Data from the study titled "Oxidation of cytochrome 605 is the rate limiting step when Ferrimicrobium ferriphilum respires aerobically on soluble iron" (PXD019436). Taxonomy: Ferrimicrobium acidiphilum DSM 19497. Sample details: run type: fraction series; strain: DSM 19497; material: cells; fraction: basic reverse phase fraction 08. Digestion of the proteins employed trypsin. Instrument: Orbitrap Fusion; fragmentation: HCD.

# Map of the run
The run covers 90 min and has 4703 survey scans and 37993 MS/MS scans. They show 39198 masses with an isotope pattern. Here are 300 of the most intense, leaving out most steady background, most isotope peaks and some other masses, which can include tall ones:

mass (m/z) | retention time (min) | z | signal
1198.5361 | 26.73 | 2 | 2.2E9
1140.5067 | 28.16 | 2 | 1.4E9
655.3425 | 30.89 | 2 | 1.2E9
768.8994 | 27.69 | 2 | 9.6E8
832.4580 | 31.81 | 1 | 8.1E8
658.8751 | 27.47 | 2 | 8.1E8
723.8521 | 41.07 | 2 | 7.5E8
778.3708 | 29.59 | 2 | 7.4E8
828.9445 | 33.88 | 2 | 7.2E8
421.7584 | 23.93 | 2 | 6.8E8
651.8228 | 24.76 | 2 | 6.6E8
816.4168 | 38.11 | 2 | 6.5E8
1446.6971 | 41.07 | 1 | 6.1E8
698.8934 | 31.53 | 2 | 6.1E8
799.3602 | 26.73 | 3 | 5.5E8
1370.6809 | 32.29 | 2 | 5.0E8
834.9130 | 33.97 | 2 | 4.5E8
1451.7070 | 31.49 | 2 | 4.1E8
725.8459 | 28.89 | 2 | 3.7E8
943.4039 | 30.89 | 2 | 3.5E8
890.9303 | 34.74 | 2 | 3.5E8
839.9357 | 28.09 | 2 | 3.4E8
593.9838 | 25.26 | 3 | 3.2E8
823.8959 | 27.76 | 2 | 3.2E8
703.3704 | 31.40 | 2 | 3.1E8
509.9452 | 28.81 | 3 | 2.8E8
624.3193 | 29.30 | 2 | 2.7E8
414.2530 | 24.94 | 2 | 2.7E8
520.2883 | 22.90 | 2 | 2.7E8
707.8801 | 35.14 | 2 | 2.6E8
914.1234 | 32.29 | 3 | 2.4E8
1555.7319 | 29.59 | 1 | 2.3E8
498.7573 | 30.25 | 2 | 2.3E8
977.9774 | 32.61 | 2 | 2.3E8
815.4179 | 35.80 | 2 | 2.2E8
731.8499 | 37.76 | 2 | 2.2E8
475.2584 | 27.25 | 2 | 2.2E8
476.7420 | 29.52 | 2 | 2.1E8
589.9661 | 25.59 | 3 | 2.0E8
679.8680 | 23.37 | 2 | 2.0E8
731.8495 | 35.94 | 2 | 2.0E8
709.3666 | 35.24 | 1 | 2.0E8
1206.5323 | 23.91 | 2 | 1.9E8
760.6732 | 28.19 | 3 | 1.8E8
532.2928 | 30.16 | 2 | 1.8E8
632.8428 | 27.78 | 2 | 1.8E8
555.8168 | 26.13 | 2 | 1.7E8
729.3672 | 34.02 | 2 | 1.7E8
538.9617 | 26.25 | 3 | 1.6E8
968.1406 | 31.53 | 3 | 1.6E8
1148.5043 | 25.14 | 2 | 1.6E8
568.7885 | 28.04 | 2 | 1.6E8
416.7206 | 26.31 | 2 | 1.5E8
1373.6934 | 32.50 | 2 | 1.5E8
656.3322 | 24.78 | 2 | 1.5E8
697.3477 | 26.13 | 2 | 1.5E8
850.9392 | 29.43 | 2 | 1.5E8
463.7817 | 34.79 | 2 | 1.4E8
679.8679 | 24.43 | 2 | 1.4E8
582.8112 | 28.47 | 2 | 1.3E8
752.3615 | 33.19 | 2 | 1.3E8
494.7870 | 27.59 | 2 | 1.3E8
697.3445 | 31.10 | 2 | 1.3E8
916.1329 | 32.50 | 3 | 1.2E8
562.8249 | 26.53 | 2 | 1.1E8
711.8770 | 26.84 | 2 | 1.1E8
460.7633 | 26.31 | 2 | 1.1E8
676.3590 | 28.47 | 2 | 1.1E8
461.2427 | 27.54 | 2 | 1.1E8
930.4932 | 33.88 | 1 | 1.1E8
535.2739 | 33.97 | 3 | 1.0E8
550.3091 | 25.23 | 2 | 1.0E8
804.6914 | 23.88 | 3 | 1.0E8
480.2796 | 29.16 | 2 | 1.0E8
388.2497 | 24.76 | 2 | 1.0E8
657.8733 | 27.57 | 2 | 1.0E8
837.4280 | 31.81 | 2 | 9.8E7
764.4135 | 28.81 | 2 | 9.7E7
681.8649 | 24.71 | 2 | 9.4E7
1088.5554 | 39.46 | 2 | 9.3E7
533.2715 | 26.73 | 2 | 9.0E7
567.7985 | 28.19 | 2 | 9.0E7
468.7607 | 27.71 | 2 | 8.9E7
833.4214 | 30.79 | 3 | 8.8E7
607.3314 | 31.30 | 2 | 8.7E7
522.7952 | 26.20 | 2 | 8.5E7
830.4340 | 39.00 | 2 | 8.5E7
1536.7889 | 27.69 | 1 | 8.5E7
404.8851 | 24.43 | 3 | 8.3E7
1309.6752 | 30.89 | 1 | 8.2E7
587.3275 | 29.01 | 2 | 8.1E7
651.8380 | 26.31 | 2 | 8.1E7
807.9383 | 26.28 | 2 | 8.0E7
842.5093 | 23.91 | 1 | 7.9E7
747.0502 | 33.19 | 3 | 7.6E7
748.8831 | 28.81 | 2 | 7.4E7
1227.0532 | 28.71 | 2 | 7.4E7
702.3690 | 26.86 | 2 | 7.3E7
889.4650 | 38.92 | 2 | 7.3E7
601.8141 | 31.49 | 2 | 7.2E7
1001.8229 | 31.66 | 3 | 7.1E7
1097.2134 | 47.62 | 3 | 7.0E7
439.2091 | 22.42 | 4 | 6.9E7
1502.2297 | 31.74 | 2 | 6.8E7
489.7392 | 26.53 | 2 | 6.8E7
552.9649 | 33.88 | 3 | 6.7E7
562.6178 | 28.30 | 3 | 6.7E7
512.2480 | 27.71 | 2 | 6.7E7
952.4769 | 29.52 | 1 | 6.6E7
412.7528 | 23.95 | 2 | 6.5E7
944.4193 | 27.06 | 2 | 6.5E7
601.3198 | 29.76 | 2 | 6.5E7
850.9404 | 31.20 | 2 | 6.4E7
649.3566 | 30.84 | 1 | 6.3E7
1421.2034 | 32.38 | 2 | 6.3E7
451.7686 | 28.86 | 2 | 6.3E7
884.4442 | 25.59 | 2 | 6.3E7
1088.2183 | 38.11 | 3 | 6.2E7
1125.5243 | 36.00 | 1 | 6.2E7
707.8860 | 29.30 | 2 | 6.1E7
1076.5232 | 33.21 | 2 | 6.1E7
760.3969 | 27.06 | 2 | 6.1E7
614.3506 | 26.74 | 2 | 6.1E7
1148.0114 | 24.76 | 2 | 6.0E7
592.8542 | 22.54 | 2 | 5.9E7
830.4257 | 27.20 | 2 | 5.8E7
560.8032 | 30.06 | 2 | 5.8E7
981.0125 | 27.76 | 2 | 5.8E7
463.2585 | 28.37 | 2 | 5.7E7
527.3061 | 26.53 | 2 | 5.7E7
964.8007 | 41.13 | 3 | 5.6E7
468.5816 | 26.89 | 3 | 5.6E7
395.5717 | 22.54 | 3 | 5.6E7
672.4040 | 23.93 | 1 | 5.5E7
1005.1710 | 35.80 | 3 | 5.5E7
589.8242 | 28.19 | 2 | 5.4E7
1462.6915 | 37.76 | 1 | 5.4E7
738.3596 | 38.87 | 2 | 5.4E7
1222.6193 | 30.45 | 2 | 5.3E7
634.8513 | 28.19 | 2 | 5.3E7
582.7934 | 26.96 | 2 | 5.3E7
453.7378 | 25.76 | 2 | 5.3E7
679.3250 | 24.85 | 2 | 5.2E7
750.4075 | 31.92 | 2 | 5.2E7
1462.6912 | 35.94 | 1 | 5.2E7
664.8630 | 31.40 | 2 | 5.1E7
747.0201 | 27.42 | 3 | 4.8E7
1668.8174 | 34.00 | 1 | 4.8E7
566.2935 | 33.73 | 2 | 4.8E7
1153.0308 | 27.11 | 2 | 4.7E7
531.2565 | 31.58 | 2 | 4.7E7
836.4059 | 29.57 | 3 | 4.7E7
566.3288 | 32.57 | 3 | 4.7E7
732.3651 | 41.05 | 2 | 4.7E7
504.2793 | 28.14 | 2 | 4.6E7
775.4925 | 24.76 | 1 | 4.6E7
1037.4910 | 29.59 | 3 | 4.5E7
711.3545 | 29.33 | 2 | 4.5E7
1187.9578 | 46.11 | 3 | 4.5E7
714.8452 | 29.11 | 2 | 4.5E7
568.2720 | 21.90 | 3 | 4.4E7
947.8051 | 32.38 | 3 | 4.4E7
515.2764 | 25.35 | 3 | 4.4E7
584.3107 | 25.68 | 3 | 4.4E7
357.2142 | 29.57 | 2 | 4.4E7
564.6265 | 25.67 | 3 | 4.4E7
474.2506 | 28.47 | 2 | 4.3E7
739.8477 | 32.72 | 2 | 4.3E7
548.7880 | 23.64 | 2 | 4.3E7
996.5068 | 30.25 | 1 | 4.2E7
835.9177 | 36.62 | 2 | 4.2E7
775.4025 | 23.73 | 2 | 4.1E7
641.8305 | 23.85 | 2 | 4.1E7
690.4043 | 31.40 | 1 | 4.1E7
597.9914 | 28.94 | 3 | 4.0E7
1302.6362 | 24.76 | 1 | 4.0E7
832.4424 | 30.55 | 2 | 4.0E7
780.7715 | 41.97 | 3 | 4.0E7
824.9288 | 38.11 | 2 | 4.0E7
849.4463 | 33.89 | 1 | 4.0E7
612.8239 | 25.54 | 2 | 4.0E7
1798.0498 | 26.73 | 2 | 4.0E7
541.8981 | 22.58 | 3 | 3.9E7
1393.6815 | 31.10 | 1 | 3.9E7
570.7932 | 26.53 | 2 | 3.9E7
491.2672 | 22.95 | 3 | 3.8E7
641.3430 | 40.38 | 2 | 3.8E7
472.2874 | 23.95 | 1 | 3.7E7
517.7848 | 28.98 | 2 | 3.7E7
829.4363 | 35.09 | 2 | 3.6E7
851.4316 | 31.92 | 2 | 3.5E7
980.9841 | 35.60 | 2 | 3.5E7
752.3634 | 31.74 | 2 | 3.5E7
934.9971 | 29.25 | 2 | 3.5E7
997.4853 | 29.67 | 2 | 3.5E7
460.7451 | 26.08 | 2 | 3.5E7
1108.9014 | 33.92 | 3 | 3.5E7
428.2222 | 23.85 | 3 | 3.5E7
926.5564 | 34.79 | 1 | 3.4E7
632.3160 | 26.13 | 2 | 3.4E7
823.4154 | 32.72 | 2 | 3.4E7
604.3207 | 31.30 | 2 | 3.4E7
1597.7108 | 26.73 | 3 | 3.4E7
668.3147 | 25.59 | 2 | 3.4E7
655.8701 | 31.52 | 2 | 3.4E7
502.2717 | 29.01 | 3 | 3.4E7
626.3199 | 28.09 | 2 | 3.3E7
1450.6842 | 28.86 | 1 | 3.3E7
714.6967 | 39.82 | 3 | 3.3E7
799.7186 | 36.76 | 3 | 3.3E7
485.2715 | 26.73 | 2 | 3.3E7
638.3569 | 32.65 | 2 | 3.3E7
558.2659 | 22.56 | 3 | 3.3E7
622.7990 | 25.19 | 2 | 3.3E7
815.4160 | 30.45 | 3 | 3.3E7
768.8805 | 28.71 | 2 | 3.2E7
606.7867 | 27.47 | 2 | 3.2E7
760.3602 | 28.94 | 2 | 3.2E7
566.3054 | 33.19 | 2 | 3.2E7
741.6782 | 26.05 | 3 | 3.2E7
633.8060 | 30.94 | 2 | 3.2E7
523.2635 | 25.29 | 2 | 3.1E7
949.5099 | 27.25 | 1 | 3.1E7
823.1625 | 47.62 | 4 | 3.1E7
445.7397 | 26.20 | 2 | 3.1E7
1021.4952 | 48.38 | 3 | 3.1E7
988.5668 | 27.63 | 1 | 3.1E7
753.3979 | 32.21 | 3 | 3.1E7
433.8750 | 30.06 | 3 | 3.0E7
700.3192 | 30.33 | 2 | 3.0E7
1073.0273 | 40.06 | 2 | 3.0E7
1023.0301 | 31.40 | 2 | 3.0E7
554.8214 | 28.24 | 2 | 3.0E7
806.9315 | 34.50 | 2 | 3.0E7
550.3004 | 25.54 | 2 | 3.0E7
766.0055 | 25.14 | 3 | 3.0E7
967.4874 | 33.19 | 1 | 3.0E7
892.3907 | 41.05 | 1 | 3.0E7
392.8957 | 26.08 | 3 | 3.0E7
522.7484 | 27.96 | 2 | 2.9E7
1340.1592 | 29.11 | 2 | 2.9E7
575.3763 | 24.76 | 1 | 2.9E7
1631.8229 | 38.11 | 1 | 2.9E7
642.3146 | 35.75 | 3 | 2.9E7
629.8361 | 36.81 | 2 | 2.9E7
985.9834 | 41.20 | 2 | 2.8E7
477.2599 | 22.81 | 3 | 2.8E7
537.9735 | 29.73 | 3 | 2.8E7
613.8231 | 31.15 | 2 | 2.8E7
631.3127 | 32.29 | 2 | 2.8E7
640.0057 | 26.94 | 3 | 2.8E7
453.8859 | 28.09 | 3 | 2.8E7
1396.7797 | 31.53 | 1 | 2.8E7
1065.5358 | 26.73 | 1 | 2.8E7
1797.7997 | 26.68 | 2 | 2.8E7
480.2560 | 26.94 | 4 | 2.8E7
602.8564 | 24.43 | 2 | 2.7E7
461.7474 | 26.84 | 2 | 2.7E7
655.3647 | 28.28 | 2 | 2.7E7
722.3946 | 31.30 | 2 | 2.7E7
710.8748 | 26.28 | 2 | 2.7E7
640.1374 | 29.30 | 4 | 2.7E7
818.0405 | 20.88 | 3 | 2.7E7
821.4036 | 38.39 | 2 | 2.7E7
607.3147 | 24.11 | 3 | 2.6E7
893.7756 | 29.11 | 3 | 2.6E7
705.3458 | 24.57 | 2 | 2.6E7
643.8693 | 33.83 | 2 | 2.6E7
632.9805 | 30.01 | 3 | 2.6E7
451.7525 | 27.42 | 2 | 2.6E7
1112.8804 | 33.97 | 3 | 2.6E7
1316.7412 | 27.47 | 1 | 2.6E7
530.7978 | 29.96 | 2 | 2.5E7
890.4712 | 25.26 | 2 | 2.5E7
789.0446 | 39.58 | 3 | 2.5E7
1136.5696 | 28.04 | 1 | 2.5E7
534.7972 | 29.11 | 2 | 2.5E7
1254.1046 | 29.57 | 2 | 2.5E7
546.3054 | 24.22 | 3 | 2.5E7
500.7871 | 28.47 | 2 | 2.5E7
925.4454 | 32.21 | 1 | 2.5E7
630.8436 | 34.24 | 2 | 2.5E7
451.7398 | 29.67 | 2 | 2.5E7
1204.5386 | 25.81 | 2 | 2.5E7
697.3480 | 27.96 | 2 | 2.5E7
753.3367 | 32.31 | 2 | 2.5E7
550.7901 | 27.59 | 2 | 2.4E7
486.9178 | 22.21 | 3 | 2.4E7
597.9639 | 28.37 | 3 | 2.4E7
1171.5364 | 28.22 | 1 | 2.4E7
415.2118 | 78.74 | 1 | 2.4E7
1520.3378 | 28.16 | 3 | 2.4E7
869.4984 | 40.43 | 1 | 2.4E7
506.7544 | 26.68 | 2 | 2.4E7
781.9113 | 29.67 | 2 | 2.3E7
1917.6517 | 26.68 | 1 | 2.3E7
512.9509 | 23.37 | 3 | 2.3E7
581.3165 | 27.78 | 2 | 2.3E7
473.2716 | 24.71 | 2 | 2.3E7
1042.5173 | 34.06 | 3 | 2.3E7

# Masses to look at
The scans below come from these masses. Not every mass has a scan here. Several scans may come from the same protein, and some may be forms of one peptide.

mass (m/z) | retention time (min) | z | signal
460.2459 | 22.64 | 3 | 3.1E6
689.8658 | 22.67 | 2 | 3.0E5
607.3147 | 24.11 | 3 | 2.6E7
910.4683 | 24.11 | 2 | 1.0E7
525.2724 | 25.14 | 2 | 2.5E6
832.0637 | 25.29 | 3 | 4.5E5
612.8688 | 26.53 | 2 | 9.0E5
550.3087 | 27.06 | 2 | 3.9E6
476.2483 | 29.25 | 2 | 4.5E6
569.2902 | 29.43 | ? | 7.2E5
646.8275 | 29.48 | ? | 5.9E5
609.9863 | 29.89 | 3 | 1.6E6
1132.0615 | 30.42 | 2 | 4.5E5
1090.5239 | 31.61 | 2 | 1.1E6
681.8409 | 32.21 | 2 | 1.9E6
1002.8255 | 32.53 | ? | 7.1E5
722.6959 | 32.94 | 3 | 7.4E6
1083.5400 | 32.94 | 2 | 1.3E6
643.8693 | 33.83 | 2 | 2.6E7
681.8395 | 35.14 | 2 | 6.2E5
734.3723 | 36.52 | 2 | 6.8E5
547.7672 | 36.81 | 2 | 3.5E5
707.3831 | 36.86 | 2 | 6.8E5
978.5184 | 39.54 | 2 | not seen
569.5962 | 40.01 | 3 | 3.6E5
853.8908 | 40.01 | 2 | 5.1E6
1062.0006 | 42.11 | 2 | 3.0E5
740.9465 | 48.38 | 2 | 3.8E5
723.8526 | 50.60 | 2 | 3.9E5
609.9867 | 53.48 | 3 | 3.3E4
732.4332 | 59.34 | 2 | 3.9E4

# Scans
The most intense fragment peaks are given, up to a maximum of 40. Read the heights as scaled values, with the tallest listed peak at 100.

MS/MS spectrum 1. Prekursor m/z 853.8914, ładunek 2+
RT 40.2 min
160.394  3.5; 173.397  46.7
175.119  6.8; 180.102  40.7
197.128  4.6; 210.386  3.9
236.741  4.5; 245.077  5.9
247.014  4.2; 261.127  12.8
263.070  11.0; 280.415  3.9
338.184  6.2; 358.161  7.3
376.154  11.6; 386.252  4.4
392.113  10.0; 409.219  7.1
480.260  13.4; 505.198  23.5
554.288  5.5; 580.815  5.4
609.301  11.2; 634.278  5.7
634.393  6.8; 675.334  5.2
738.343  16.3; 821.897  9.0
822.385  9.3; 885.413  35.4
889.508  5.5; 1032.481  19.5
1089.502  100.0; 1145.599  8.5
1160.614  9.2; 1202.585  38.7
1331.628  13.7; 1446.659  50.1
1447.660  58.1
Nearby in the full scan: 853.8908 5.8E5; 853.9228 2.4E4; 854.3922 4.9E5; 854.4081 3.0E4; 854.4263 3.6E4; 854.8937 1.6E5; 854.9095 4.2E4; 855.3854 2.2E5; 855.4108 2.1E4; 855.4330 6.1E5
Assignments: 175.119: y1 | 197.128: b2-CH4SO | 245.077: internal DE | 261.127: b2 | 263.070: internal M[Oxidation]D | 338.184: y2 | 358.161: internal DEL | 376.154: b3 | 392.113: internal M[Oxidation]DE | 409.219: y3 | 480.260: y4 | 505.198: b4 | 609.301: y5 | 738.343: y6 | 821.897: p-CH4SO^2 | 885.413: y7 | 1032.481: y8 | 1089.502: y9 | 1202.585: y10 | 1331.628: y11 | 1446.659: y12 | 1447.660: y12 iso1
Likeliest peptide: LM[Oxidation]DELGFFEEAAYR
Confidence in the match: very strong
Next best: none

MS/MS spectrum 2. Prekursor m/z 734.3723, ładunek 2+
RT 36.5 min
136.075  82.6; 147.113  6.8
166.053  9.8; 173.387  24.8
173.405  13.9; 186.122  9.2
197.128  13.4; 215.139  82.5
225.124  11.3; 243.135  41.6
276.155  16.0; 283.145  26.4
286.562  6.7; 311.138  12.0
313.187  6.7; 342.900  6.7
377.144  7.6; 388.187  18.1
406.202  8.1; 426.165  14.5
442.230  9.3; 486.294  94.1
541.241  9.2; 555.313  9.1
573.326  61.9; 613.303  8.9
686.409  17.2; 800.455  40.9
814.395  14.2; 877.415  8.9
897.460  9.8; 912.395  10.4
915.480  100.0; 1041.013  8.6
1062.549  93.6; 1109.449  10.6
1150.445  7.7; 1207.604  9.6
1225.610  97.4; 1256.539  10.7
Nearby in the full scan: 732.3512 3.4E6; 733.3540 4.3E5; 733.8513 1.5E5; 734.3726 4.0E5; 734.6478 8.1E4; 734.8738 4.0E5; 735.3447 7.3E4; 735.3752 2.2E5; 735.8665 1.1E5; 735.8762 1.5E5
Assignments: 136.075: Y immonium | 147.113: y1 | 215.139: a2 | 225.124: b2-H2O | 243.135: b2 | 276.155: y2 | 283.145: internal YF-CO | 311.138: internal YF | 377.144: internal FDN | 388.187: b3-H2O | 406.202: b3 | 426.165: internal YFD | 486.294: y4 | 555.313: y5-H2O | 573.326: y5 | 686.409: y6 | 800.455: y7 | 877.415: b7-H2O | 915.480: y8 | 1062.549: y9 | 1207.604: y10-H2O | 1225.610: y10
Likeliest peptide: EIYFDNLSPLEK
Confidence in the match: very strong
Next best: none

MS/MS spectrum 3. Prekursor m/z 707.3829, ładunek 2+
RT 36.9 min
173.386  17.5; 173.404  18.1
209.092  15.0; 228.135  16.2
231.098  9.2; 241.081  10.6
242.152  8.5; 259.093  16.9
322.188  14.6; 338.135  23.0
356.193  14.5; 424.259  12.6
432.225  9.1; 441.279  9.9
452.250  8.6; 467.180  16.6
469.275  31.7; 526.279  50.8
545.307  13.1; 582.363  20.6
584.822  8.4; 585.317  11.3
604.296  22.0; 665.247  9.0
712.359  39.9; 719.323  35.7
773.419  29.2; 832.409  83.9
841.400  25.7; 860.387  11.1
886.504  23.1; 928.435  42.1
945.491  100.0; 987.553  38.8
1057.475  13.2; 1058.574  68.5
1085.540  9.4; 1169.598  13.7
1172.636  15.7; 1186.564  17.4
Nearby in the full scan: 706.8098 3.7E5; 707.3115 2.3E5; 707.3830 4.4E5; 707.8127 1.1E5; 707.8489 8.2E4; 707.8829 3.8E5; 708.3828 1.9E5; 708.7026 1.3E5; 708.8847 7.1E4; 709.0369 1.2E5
Assignments: 228.135: b3 | 242.152: internal IQ | 356.193: b4 | 452.250: b5-NH3 | 469.275: b5 | 582.363: b6 | 584.822: y11-H2O^2 | 604.296: y6 | 719.323: y7 | 832.409: y8 | 945.491: y9 | 1058.574: y10 | 1169.598: y11-NH3
Likeliest peptide: GGIQLIIDGVDGEK
Confidence in the match: strong
Next best: none

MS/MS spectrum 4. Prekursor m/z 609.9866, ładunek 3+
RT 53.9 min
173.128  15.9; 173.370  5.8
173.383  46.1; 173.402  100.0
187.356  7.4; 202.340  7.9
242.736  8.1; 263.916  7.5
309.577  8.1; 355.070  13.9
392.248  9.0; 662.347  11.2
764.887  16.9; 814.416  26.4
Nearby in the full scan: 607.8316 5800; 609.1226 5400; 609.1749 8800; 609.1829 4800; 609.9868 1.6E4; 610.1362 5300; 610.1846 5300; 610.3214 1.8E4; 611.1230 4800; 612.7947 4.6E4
Assignments: 173.128: a2 | 662.347: y6 | 764.887: y14^2 | 814.416: y15^2
Likeliest peptide: SIVVELSSHDVGTVTER
Confidence in the match: weak
Next best: none

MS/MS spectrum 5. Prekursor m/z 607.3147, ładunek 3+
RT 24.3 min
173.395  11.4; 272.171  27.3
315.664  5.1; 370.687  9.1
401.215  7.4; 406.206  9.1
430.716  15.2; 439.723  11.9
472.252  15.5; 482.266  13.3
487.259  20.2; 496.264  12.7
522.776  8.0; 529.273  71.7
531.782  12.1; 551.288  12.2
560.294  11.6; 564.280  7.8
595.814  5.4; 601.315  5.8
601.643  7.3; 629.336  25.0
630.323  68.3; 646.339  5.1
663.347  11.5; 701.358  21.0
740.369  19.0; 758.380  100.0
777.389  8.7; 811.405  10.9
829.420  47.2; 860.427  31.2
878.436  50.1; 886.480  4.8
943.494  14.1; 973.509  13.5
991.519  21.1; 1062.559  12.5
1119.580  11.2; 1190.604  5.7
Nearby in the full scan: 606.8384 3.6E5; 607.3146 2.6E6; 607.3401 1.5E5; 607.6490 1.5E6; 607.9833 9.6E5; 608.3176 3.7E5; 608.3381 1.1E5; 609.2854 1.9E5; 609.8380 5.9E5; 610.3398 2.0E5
Assignments: 272.171: y2 | 315.664: y6^2 | 370.687: y8-H2O^2 | 401.215: y3 | 406.206: y9-H2O^2 | 430.716: b9-H2O^2 | 439.723: b9^2 | 472.252: y4 | 487.259: b10-H2O^2 | 496.264: b10^2 | 522.776: b11-H2O^2 | 529.273: y5 | 531.782: b11^2 | 551.288: b12-H2O^2 | 560.294: b12^2 | 564.280: b5 | 595.814: b13^2 | 601.315: p-H2O^3 | 601.643: p-NH3^3 | 630.323: y6 | 646.339: b14^2 | 663.347: b6 | 701.358: y7 | 740.369: y8-H2O | 758.380: y8 | 777.389: b8 | 829.420: y9 | 860.427: b9-H2O | 878.436: b9 | 973.509: b10-H2O | 991.519: b10 | 1062.559: b11 | 1119.580: b12
Likeliest peptide: TPEHVVGGTLAGATGAEPR
Confidence in the match: very strong
Next best: none

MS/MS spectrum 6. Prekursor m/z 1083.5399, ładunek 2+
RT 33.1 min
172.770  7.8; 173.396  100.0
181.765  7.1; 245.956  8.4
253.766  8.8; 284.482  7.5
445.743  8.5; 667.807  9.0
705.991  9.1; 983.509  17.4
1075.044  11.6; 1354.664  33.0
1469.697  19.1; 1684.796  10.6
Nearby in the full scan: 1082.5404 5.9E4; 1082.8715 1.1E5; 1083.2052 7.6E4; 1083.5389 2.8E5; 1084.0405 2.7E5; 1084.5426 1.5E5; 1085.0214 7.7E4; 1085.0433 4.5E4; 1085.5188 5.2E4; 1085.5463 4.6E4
Assignments: 983.509: y18^2 | 1075.044: p-NH3^2 | 1354.664: y12 | 1469.697: y13 | 1684.796: y15
Likeliest peptide: EAPAISKDPVADSTDLYAFR
Confidence in the match: weak
Next best: none

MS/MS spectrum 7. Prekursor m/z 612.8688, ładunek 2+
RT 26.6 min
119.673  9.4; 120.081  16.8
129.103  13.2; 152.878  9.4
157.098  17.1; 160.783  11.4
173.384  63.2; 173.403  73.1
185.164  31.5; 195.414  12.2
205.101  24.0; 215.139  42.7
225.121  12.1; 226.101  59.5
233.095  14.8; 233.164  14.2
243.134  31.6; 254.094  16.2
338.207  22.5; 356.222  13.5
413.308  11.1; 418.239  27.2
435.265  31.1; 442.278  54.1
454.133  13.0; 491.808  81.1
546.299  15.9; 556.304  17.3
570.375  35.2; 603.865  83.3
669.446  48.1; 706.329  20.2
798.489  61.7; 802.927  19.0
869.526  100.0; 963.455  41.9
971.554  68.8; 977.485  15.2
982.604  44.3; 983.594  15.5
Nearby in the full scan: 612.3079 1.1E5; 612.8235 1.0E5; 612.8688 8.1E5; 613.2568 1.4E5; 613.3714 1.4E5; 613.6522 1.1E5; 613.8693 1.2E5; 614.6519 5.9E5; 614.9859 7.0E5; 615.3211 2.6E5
Assignments: 215.139: a2 | 225.121: b2-H2O | 243.134: b2 | 338.207: b3-H2O | 356.222: b3 | 435.265: y8^2 | 442.278: y4 | 491.808: y9^2 | 556.304: b5 | 570.375: y5 | 603.865: p-H2O^2 | 669.446: y6 | 798.489: y7 | 869.526: y8 | 982.604: y9
Likeliest peptide: ELLAQ[Deamidated]VKPGIR
Confidence in the match: very strong
Next best: none

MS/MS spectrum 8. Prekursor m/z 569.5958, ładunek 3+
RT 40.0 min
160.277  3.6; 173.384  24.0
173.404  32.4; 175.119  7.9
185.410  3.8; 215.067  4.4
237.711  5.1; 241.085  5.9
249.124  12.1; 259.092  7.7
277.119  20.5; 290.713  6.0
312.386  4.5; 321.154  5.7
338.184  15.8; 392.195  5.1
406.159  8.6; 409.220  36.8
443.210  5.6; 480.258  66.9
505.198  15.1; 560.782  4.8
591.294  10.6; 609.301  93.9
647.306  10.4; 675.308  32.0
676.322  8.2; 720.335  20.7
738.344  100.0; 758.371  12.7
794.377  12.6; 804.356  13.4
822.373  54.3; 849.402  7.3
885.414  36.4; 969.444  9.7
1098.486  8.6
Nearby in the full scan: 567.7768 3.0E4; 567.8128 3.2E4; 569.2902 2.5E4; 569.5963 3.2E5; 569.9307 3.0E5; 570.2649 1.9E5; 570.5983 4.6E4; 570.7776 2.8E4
Same neutral mass as scan 1, at another charge and at about the same time. Shared peaks include that scan's b4, y1, y2, y3, y4, y5, y6 and y7.
Assignments: 175.119: y1 | 249.124: internal FE-CO | 259.092: internal EE | 277.119: internal FE | 321.154: y2-NH3 | 338.184: y2 | 392.195: y3-NH3 | 406.159: internal FEE | 409.220: y3 | 443.210: y7^2 | 480.258: y4 | 505.198: b4 | 591.294: y5-H2O | 609.301: y5 | 647.306: a6 | 675.308: b6 | 720.335: y6-H2O | 738.344: y6 | 758.371: b7-CH4SO | 794.377: a7 | 804.356: b7-H2O | 822.373: b7 | 885.414: y7 | 969.444: b8 | 1098.486: b9
Likeliest peptide: LM[Oxidation]DELGFFEEAAYR
Confidence in the match: very strong
Next best: none

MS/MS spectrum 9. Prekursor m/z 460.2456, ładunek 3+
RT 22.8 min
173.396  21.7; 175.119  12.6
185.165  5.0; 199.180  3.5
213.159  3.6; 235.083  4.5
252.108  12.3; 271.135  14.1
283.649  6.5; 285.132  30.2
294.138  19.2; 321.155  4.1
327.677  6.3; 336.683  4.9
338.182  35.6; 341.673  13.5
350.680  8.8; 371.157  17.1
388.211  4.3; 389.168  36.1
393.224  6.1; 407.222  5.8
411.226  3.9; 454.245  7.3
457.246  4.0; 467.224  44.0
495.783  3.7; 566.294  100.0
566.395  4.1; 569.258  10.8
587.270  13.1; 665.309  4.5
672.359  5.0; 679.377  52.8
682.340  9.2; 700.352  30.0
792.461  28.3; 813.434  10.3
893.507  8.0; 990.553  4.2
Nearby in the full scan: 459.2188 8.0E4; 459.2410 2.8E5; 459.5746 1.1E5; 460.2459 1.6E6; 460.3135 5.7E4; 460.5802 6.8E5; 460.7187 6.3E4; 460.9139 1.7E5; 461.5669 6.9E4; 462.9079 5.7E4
Assignments: 175.119: y1 | 185.165: internal IV-CO | 213.159: internal IV | 235.083: b2-NH3 | 252.108: b2 | 283.649: y4^2 | 285.132: b5-H2O^2 | 294.138: b5^2 | 321.155: y2-NH3 | 338.182: y2 | 341.673: b6-H2O^2 | 350.680: b6^2 | 371.157: b3-H2O | 389.168: b3 | 407.222: b7^2 | 454.245: p-H2O^3 | 467.224: y3 | 495.783: y8^2 | 566.294: y4 | 569.258: b5-H2O | 587.270: b5 | 672.359: a6 | 679.377: y5 | 682.340: b6-H2O | 700.352: b6 | 792.461: y6 | 813.434: b7 | 893.507: y7 | 990.553: y8
Likeliest peptide: NHHPTLIVEYR
Confidence in the match: very strong
Next best: none

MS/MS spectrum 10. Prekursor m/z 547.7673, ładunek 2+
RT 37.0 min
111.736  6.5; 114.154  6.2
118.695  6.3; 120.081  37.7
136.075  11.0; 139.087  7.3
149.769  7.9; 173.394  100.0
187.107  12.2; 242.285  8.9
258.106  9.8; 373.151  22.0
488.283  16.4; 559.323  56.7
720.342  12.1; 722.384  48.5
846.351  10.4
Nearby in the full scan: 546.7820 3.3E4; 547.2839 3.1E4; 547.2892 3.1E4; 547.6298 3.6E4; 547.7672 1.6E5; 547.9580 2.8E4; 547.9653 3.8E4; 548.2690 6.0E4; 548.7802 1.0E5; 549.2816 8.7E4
Assignments: none made
Likeliest peptide: not identified

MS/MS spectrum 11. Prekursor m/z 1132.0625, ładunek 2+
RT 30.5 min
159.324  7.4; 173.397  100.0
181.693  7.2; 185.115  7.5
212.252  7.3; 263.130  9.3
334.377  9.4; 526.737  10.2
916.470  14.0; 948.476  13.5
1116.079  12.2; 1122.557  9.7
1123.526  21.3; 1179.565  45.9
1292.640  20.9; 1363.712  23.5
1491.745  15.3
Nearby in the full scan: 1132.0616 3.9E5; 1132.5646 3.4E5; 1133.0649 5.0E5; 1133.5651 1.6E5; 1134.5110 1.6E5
Assignments: 948.476: y10 | 1122.557: y12 | 1179.565: y13 | 1292.640: y14 | 1491.745: y16
Likeliest peptide: GSAEVQSLQAIGSSGTGASAESLR
Confidence in the match: weak
Next best: none

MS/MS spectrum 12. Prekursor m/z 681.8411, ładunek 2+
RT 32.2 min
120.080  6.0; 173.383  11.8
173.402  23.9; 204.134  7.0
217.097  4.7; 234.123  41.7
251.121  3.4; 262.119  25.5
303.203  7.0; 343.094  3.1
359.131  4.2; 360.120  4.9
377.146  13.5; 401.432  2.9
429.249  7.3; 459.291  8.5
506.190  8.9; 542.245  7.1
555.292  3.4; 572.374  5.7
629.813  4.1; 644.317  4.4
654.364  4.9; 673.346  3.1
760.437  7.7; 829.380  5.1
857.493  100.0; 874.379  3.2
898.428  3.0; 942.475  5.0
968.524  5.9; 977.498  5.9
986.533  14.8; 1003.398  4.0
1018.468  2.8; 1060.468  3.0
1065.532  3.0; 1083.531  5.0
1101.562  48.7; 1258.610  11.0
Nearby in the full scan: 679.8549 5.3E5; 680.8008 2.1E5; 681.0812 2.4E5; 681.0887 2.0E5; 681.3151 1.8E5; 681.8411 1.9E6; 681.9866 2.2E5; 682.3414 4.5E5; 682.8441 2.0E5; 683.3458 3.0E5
Assignments: 120.080: F immonium | 204.134: y2 | 234.123: a2 | 262.119: b2 | 303.203: y3 | 359.131: b3-H2O | 360.120: b3-NH3 | 377.146: b3 | 429.249: y9^2 | 459.291: y5 | 506.190: b4 | 555.292: internal PGMIGV | 572.374: y6 | 760.437: y8 | 857.493: y9 | 986.533: y10 | 1060.468: b10 | 1101.562: y11
Likeliest peptide: NFDQ[Deamidated]PGMIGVVGK
Confidence in the match: very strong
Next best: none

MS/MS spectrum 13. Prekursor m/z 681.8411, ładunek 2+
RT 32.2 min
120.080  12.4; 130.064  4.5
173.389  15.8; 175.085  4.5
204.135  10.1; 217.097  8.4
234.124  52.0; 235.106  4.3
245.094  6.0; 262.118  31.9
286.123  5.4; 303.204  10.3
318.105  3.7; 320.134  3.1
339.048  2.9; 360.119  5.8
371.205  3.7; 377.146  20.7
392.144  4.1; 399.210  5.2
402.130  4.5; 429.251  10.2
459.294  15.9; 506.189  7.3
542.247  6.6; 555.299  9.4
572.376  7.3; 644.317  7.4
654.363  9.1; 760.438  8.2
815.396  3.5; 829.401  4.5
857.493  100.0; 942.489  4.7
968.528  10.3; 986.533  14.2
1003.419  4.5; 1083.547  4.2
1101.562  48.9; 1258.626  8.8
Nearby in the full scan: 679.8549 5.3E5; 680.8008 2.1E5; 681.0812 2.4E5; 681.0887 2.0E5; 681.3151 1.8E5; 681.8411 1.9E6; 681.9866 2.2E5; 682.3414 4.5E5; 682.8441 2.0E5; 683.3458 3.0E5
Same precursor as scan 12 and at about the same time. The peaks in common include scan 12's y3, y5, y6, y8, y9, y9^2, y10 and y11.
Assignments: 120.080: F immonium | 204.135: y2 | 234.124: a2 | 245.094: b2-NH3 | 262.118: b2 | 286.123: internal PGM | 303.204: y3 | 360.119: b3-NH3 | 377.146: b3 | 392.144: internal FDQ[Deamidated] | 399.210: internal PGMI | 429.251: y9^2 | 459.294: y5 | 506.189: b4 | 555.299: internal PGMIGV | 572.376: y6 | 760.438: y8 | 857.493: y9 | 986.533: y10 | 1083.547: y11-H2O | 1101.562: y11
Likeliest peptide: NFDQ[Deamidated]PGMIGVVGK
Confidence in the match: very strong
Next best: none

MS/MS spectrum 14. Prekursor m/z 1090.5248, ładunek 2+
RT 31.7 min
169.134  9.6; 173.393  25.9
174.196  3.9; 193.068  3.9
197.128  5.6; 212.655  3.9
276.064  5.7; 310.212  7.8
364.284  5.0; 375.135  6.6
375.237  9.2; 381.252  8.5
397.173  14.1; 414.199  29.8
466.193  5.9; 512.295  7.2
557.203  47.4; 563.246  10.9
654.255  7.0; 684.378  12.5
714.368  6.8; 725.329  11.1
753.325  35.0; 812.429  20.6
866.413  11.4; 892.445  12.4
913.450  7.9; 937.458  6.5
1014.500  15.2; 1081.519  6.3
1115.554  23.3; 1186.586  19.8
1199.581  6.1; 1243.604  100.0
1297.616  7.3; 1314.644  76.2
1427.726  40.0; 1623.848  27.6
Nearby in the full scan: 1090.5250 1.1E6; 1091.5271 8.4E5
Assignments: 169.134: internal PV-CO | 197.128: internal PV | 276.064: internal DC[Carbamidomethyl] | 310.212: internal PVL | 375.135: internal VDC[Carbamidomethyl] | 375.237: y3 | 381.252: internal PVLA | 397.173: b4 | 512.295: y4 | 557.203: b5 | 654.255: b6 | 684.378: y6 | 714.368: y14^2 | 725.329: a7 | 753.325: b7 | 812.429: y16^2 | 866.413: b8 | 892.445: y17^2 | 913.450: y8 | 937.458: b9 | 1014.500: y9 | 1081.519: p-H2O^2 | 1115.554: y10 | 1186.586: y11 | 1243.604: y12 | 1297.616: y13-NH3 | 1314.644: y13 | 1427.726: y14 | 1623.848: y16
Likeliest peptide: [Gln->pyro-Glu]-QAVDC[Carbamidomethyl]PVLAGATTNDTAHSLR
Confidence in the match: very strong
Next best: none

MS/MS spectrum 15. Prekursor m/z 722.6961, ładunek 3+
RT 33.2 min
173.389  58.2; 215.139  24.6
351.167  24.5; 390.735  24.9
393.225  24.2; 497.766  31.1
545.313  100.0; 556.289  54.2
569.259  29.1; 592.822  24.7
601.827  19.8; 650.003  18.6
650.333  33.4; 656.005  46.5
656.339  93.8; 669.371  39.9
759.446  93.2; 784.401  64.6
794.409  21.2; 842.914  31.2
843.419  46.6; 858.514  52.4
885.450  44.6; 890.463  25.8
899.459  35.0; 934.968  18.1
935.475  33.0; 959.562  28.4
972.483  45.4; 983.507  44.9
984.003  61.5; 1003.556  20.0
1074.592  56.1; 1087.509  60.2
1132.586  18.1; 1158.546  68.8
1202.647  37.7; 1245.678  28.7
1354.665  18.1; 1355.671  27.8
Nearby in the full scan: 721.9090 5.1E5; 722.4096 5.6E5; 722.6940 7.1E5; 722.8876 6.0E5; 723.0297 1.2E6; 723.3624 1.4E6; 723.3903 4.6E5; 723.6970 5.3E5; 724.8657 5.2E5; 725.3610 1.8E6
Assignments: 351.167: b4-H2O | 393.225: y3 | 556.289: y4 | 656.005: y18^3 | 656.339: y18^3 iso1 | 669.371: y5 | 784.401: y6 | 794.409: b8-H2O | 842.914: y15^2 | 843.419: y15^2 iso1 | 885.450: y7 | 899.459: y16^2 | 934.968: y17^2 | 935.475: y17^2 iso1 | 972.483: y8 | 983.507: y18^2 | 984.003: y18^2 iso1 | 1087.509: y9 | 1158.546: y10 | 1354.665: y12 | 1355.671: y12 iso1
Likeliest peptide: EAPAISKDPVADSTDLYAFR
Confidence in the match: very strong
Next best: none
Likely co-fragmented peptide: EIQDTVTIPVMAK/2 at m/z 722.89, with 545.313: y5 | 759.446: y7 | 858.514: y8 | 959.562: y9 | 1074.592: y10 | 1202.647: y11

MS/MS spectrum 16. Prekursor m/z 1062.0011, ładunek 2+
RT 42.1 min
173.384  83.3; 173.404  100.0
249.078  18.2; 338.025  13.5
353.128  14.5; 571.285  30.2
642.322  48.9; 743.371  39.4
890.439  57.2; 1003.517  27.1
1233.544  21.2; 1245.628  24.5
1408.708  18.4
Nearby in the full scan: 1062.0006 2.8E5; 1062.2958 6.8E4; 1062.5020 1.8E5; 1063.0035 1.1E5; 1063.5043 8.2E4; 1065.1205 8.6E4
Assignments: 571.285: y5 | 642.322: y6 | 743.371: y7 | 890.439: y8 | 1003.517: y9 | 1233.544: b12 | 1245.628: y11 | 1408.708: y12
Likeliest peptide: DALGGGEDYELLFTAPDPSR
Confidence in the match: strong
Next best: none

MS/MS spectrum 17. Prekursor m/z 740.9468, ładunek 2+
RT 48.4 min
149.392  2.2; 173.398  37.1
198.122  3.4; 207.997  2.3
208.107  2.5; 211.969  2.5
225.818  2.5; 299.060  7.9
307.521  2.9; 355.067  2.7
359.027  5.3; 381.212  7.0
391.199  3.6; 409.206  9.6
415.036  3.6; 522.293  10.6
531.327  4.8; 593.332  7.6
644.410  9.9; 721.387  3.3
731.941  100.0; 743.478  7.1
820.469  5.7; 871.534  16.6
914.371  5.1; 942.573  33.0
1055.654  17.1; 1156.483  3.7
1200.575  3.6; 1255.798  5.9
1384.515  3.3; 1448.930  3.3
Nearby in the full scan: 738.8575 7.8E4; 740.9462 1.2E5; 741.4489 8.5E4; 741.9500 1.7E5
Assignments: 198.122: a2 | 208.107: b2-H2O | 409.206: b4-NH3 | 522.293: b5-NH3 | 531.327: y5 | 593.332: b6-NH3 | 644.410: y6 | 721.387: b7-NH3 | 731.941: p-H2O^2 | 743.478: y7 | 820.469: b8-NH3 | 871.534: y8 | 942.573: y9 | 1055.654: y10
Likeliest peptide: QPSILAQVITAALR
Confidence in the match: very strong
Next best: none

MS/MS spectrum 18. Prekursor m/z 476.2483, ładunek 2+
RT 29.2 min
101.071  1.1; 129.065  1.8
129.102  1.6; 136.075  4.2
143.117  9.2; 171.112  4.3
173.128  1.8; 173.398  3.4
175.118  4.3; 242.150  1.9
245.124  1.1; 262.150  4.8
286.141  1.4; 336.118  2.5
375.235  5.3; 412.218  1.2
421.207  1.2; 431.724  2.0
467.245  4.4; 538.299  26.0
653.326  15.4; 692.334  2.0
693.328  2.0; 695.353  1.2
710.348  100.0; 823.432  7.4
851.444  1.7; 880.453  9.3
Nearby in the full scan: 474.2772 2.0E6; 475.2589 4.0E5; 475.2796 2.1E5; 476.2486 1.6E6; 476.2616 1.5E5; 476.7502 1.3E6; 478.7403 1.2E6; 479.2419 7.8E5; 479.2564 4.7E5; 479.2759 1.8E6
Assignments: 101.071: a2 | 129.065: b2 | 136.075: Y immonium | 143.117: internal GI-CO | 171.112: internal GI | 175.118: y1 | 242.150: b3 | 245.124: y2-NH3 | 262.150: y2 | 286.141: internal IGD | 336.118: internal GDY | 375.235: y3 | 412.218: y7^2 | 431.724: y8-H2O^2 | 467.245: p-H2O^2 | 538.299: y4 | 653.326: y5 | 692.334: y6-H2O | 693.328: y6-NH3 | 710.348: y6 | 823.432: y7 | 880.453: y8
Likeliest peptide: AGIGDYLSR
Confidence in the match: very strong
Next best: none

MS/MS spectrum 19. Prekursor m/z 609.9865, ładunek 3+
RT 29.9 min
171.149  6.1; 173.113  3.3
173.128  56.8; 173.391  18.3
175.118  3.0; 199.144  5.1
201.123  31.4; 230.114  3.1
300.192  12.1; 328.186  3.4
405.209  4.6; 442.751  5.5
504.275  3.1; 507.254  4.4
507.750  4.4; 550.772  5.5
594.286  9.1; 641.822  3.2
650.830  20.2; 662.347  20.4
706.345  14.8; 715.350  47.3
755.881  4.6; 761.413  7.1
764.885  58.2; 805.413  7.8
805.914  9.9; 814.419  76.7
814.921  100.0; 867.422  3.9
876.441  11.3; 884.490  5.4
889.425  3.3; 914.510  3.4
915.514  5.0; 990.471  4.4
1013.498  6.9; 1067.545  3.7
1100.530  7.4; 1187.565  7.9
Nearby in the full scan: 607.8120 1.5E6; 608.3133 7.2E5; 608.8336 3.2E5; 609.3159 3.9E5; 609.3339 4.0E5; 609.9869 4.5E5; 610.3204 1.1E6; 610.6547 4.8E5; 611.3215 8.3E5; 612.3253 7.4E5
Assignments: 171.149: internal VV-CO | 173.128: a2 | 175.118: y1 | 199.144: internal VV | 201.123: b2 | 300.192: b3 | 328.186: internal VVE | 405.209: y3 | 504.275: y4 | 507.254: y9^2 | 507.750: y9^2 iso1 | 550.772: y10^2 | 594.286: y11^2 | 641.822: y12-H2O^2 | 650.830: y12^2 | 662.347: y6 | 706.345: y13-H2O^2 | 715.350: y13^2 | 755.881: y14-H2O^2 | 761.413: y7 | 764.885: y14^2 | 805.413: y15-H2O^2 | 805.914: y15-NH3^2 | 814.419: y15^2 | 814.921: y15^2 iso1 | 876.441: y8 | 1013.498: y9 | 1067.545: b10 | 1100.530: y10 | 1187.565: y11
Likeliest peptide: SIVVELSSHDVGTVTER
Confidence in the match: very strong
Next best: none

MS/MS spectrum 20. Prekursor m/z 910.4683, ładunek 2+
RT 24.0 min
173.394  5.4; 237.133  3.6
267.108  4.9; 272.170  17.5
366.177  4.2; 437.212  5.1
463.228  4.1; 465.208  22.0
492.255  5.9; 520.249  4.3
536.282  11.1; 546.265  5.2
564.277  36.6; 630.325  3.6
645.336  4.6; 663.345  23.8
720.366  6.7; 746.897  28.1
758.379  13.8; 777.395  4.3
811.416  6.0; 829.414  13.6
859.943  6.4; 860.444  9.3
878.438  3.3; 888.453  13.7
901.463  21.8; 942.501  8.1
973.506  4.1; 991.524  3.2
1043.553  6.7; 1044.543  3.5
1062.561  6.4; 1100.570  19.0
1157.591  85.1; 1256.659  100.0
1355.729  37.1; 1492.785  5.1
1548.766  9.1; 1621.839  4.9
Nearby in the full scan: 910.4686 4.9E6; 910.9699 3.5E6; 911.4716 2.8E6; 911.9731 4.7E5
The same neutral mass as scan 5, in a different charge state and at about the same time. Recurring here: that scan's b8, b9, b10, b11, y2, y6, y8 and y9.
Assignments: 237.133: internal HV | 267.108: internal EH | 272.170: y2 | 366.177: internal EHV | 437.212: a4 | 463.228: internal PEHV | 465.208: b4 | 536.282: a5 | 546.265: b5-H2O | 564.277: b5 | 630.325: y6 | 645.336: b6-H2O | 663.345: b6 | 720.366: b7 | 746.897: y16^2 | 758.379: y8 | 777.395: b8 | 811.416: y17^2 | 829.414: y9 | 859.943: y18^2 | 860.444: y18^2 iso1 | 878.438: b9 | 901.463: p-H2O^2 | 942.501: y10 | 973.506: b10-H2O | 991.524: b10 | 1043.553: y11 | 1044.543: b11-H2O | 1062.561: b11 | 1100.570: y12 | 1157.591: y13 | 1256.659: y14 | 1355.729: y15 | 1492.785: y16 | 1548.766: b17 | 1621.839: y17
Likeliest peptide: TPEHVVGGTLAGATGAEPR
Confidence in the match: very strong
Next best: none

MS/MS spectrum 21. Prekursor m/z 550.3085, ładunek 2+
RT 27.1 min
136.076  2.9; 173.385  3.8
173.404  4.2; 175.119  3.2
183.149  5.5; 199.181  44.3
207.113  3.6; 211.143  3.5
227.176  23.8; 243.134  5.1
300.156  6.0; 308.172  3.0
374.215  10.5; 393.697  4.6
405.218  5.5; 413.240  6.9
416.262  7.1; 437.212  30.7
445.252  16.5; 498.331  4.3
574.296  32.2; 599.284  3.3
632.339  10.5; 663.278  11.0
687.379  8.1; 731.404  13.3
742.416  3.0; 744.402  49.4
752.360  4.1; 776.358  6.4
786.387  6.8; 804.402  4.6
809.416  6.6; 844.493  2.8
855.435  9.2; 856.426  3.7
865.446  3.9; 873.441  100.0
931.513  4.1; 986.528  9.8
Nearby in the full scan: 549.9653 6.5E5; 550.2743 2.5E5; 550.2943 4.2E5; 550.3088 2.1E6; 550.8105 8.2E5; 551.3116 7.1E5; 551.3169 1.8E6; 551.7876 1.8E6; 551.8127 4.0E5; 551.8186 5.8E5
Assignments: 175.119: y1 | 199.181: a2 | 227.176: b2 | 243.134: internal LE | 300.156: internal LEG | 374.215: y4 | 413.240: b4 | 445.252: y5 | 574.296: y6 | 687.379: y7 | 744.402: y8 | 855.435: y9-H2O | 873.441: y9 | 986.528: y10
Likeliest peptide: LLEGIEAGAAR
Confidence in the match: very strong
Next best: none

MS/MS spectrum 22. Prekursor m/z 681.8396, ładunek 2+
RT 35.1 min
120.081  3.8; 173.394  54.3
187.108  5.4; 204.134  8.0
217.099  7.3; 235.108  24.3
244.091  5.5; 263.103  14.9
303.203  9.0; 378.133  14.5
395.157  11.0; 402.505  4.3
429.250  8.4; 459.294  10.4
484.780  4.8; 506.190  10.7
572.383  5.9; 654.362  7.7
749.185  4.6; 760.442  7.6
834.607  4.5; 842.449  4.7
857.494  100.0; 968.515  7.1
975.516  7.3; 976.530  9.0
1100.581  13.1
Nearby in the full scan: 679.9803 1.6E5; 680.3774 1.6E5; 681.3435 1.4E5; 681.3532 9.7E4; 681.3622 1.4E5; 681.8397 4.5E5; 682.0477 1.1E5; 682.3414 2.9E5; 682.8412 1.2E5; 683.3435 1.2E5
The same precursor as scan 12, but 3 min later. A modification may sit on another residue here, which would move the fragments between the two sites. Recurring here: that scan's b4, y2, y3, y5, y6, y8, y9 and y9^2.
Assignments: 120.081: F immonium | 187.108: y2-NH3 | 204.134: y2 | 235.108: a2 | 244.091: internal DQ | 263.103: b2 | 303.203: y3 | 378.133: b3 | 429.250: y9^2 | 459.294: y5 | 506.190: b4 | 572.383: y6 | 760.442: y8 | 857.494: y9 | 1100.581: y11
Likeliest peptide: N[Deamidated]FDQPGMIGVVGK
Confidence in the match: strong
Next best: none

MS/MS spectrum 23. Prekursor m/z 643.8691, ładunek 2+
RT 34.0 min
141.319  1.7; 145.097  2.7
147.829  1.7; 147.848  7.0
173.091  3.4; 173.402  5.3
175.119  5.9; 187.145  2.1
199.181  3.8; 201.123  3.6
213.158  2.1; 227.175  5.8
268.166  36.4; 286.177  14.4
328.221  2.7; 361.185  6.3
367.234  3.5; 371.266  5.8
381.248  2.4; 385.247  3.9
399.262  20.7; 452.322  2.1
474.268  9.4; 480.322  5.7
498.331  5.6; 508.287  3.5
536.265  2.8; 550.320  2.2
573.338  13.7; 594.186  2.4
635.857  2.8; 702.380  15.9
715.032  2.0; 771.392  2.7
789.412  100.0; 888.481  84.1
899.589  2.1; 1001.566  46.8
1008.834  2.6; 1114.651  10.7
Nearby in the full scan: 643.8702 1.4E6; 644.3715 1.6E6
Assignments: 145.097: a2 | 173.091: b2 | 175.119: y1 | 199.181: internal IL-CO | 227.175: internal IL | 268.166: b3-H2O | 286.177: b3 | 361.185: y3 | 371.266: a4 | 381.248: b4-H2O | 399.262: b4 | 474.268: y4 | 480.322: b5-H2O | 498.331: b5 | 573.338: y5 | 702.380: y6 | 789.412: y7 | 888.481: y8 | 1001.566: y9 | 1114.651: y10
Likeliest peptide: ATILVSEVIADR
Confidence in the match: very strong
Next best: none

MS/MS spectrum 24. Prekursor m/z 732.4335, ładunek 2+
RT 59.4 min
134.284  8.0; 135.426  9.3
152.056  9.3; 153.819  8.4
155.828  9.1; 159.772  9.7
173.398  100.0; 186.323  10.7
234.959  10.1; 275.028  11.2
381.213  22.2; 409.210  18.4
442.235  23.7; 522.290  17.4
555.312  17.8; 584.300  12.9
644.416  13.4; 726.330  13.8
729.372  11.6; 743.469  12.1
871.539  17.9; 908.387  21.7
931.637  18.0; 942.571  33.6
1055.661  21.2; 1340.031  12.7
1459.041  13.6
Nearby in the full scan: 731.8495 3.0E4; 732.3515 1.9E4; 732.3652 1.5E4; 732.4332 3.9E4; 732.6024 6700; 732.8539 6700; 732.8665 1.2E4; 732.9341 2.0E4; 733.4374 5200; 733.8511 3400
Against scan 17, this peptide measures about 17.03 Da lighter. Shared peaks include that scan's y6, y7, y8, y9 and y10.
Assignments: 381.213: a4 | 409.210: b4 | 522.290: b5 | 644.416: y6 | 743.469: y7 | 871.539: y8 | 942.571: y9 | 1055.661: y10
Likeliest peptide: [Gln->pyro-Glu]-QPSILAQVITAALR
Confidence in the match: strong
Next best: none

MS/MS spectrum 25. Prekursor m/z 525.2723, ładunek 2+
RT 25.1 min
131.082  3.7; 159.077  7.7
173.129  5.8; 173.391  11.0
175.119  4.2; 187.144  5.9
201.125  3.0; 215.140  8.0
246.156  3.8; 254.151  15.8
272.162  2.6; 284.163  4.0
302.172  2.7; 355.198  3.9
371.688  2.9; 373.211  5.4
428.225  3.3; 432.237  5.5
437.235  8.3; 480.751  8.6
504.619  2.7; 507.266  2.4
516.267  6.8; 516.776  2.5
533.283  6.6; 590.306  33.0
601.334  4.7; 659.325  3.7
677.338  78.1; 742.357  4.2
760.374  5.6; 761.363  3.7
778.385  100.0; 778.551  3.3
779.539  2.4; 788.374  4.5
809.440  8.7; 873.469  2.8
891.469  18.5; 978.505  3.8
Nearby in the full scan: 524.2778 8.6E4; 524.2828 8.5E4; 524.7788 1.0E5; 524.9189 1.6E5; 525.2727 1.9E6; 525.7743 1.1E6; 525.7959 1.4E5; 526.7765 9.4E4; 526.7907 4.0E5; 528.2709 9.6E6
Assignments: 131.082: a2 | 159.077: b2 | 173.129: internal SL-CO | 175.119: y1 | 187.144: internal LT-CO | 201.125: internal SL | 215.140: internal LT | 246.156: y2 | 254.151: b3-H2O | 272.162: b3 | 284.163: internal SLT-H2O | 302.172: internal SLT | 355.198: b4-H2O | 373.211: b4 | 432.237: y3 | 437.235: y8-H2O^2 | 480.751: y9-H2O^2 | 516.267: p-H2O^2 | 533.283: y4 | 590.306: y5 | 659.325: y6-H2O | 677.338: y6 | 760.374: y7-H2O | 761.363: y7-NH3 | 778.385: y7 | 891.469: y8 | 978.505: y9
Likeliest peptide: ASLTSGTWAR
Confidence in the match: very strong
Next best: none

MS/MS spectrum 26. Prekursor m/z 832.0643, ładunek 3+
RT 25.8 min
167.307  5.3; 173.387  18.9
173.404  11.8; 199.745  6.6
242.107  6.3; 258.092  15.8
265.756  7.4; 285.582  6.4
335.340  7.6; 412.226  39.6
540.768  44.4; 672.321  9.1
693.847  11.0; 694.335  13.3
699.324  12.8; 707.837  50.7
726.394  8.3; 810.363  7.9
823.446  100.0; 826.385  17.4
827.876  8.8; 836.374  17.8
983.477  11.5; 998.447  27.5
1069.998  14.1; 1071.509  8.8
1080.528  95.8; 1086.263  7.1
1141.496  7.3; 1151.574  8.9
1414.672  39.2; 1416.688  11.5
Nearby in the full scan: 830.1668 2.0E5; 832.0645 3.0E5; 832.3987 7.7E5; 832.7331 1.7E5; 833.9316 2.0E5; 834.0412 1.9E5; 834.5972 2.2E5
Assignments: 258.092: internal PC[Carbamidomethyl] | 412.226: y8^2 | 540.768: y10^2 | 672.321: b12^2 | 699.324: b13-NH3^2 | 707.837: b13^2 | 726.394: y7 | 823.446: y8 | 826.385: p-NH3^3 | 827.876: b15-NH3^2 | 836.374: b15^2 | 983.477: y9 | 1071.509: b9 | 1080.528: y10 | 1151.574: y11 | 1414.672: b13
Likeliest peptide: IDKN[Deamidated]GYHELASNAPC[Carbamidomethyl]PPSNVGPR
Confidence in the match: moderate
Next best: none

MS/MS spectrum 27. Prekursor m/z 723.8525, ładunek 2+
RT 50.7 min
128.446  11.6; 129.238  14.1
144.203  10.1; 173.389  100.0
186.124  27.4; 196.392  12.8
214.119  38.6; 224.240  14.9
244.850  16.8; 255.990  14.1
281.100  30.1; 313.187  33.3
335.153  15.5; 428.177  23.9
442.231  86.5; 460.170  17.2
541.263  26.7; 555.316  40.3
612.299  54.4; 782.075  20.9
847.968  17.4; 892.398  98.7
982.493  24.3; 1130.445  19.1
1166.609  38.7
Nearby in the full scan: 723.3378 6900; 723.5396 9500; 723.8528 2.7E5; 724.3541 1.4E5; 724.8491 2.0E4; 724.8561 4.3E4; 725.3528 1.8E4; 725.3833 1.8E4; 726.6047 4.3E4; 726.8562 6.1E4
Assignments: none made
Likeliest peptide: not identified

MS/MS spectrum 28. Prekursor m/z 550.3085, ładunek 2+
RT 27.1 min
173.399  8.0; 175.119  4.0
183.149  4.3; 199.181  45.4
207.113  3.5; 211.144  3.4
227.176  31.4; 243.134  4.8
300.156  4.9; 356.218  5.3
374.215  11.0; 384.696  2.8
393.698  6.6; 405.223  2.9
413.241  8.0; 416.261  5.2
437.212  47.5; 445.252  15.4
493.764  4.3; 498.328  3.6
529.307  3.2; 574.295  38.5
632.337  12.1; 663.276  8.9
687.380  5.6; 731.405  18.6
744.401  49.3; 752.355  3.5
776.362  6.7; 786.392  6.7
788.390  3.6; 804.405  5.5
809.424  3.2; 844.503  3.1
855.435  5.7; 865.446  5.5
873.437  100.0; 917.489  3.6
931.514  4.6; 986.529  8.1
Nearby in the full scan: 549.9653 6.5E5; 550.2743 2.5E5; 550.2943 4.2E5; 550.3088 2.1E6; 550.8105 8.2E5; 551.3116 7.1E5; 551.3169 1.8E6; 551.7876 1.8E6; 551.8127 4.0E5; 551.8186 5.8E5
Same precursor as scan 21 and at about the same time. The peaks in common include that scan's y1, y4, y5, y6, y7, y8, y9 and y10.
Assignments: 175.119: y1 | 199.181: a2 | 227.176: b2 | 243.134: internal LE | 300.156: internal LEG | 356.218: b3 | 374.215: y4 | 413.241: b4 | 445.252: y5 | 493.764: y10^2 | 574.295: y6 | 687.380: y7 | 744.401: y8 | 855.435: y9-H2O | 873.437: y9 | 986.529: y10
Likeliest peptide: LLEGIEAGAAR
Confidence in the match: very strong
Next best: none

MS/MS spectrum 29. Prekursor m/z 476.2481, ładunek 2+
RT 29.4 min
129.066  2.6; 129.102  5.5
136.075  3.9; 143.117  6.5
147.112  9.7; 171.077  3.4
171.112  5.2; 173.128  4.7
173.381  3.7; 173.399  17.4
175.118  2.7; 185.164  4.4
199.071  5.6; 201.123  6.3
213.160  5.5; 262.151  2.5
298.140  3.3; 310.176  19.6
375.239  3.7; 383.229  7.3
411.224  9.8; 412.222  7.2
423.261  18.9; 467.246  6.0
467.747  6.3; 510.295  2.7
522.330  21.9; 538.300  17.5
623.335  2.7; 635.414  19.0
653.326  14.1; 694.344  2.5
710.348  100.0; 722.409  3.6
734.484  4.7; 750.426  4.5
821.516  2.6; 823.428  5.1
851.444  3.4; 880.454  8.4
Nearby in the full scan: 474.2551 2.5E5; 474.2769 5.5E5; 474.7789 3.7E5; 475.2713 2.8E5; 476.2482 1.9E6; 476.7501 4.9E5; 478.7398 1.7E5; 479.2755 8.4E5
Same precursor as scan 18 and at about the same time. The peaks in common include scan 18's y2, y3, y4, y5, y6, y7, y7^2 and y8.
Assignments: 129.066: b2 | 136.075: Y immonium | 143.117: internal GI-CO | 171.112: internal GI | 173.128: internal LS-CO | 175.118: y1 | 201.123: internal LS | 262.151: y2 | 375.239: y3 | 412.222: y7^2 | 467.246: p-H2O^2 | 467.747: p-H2O^2 iso1 | 538.300: y4 | 653.326: y5 | 710.348: y6 | 823.428: y7 | 880.454: y8
Likeliest peptide: AGIGDYLSR
Confidence in the match: very strong
Next best: none

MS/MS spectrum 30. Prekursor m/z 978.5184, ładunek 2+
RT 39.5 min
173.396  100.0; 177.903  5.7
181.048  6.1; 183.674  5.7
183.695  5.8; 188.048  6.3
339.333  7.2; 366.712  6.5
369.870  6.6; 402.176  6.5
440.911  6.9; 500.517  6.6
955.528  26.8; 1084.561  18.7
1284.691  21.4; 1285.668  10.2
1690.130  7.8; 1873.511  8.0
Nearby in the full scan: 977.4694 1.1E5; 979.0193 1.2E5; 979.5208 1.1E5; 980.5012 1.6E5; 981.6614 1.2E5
Assignments: 955.528: y9 | 1084.561: y10 | 1284.691: y12
Likeliest peptide: ELATSGLSLEPEILGDGVR
Confidence in the match: weak
Next best: none

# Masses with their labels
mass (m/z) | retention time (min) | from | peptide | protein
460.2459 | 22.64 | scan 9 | NHHPTLIVEYR | Putative pterin-4-alpha-carbinolamine dehydratase (A0A0D8FVU6)
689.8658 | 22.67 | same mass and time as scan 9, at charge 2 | NHHPTLIVEYR | Putative pterin-4-alpha-carbinolamine dehydratase (A0A0D8FVU6)
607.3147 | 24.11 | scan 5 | TPEHVVGGTLAGATGAEPR | serA
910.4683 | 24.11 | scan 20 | TPEHVVGGTLAGATGAEPR | serA
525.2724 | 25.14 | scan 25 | ASLTSGTWAR | serA
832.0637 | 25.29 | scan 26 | IDKN[Deamidated]GYHELASNAPC[Carbamidomethyl]PPSNVGPR (uncertain) | DUF4331 domain-containing protein (A0A0D8FVY5), if the peptide is right
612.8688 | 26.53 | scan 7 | ELLAQ[Deamidated]VKPGIR | serA
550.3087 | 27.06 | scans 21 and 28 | LLEGIEAGAAR | thiL
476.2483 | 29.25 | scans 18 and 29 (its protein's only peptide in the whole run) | AGIGDYLSR | glmS (rests on one peptide)
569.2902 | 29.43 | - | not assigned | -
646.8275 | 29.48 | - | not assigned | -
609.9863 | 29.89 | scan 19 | SIVVELSSHDVGTVTER | Putative pterin-4-alpha-carbinolamine dehydratase (A0A0D8FVU6)
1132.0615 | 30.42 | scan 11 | GSAEVQSLQAIGSSGTGASAESLR (uncertain) | ywrD, if the peptide is right
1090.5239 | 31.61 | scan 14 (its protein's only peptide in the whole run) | [Gln->pyro-Glu]-QAVDC[Carbamidomethyl]PVLAGATTNDTAHSLR | dapA1 (rests on one peptide)
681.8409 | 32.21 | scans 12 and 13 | NFDQ[Deamidated]PGMIGVVGK | serA
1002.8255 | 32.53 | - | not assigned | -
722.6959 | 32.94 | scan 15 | EAPAISKDPVADSTDLYAFR | DUF4331 domain-containing protein (A0A0D8FVY5)
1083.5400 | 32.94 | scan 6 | EAPAISKDPVADSTDLYAFR (uncertain) | DUF4331 domain-containing protein (A0A0D8FVY5), if the peptide is right
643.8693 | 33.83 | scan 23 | ATILVSEVIADR | serA
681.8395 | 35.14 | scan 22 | N[Deamidated]FDQPGMIGVVGK | serA
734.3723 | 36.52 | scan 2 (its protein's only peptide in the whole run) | EIYFDNLSPLEK | lplA (rests on one peptide)
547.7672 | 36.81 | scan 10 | not assigned | -
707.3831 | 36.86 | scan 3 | GGIQLIIDGVDGEK | pomA
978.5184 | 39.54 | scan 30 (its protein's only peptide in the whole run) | ELATSGLSLEPEILGDGVR (uncertain) | mutS2, if the peptide is right (rests on one peptide)
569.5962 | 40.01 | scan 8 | LM[Oxidation]DELGFFEEAAYR | DUF885 domain-containing protein (A0A0D8FX93)
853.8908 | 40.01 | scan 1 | LM[Oxidation]DELGFFEEAAYR | DUF885 domain-containing protein (A0A0D8FX93)
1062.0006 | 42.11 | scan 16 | DALGGGEDYELLFTAPDPSR | thiL
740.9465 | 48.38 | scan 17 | QPSILAQVITAALR | ywrD
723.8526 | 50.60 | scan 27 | not assigned | -
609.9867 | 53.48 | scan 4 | SIVVELSSHDVGTVTER (uncertain) | Putative pterin-4-alpha-carbinolamine dehydratase (A0A0D8FVU6), if the peptide is right
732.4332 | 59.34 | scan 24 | [Gln->pyro-Glu]-QPSILAQVITAALR | ywrD

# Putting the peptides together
- Scans 5, 7, 12, 13, 20, 22, 23 and 25: 5 peptides of D-3-phosphoglycerate dehydrogenase (serA, A0A0D8FW32). These scans cover residues 2-13, 121-130, 215-225, 415-433 and 455-467 of its 527 residues.
- Scans 9 and 19: 2 peptides of Putative pterin-4-alpha-carbinolamine dehydratase (FEAC_08340, A0A0D8FVU6). These scans cover residues 42-69 of its 84 residues. Scan 4 may belong here too.
- Scans 16, 21 and 28: 2 peptides of Thiamine-monophosphate kinase (thiL, A0A0D8FYG3). These scans cover residues 101-111 and 241-260 of its 300 residues.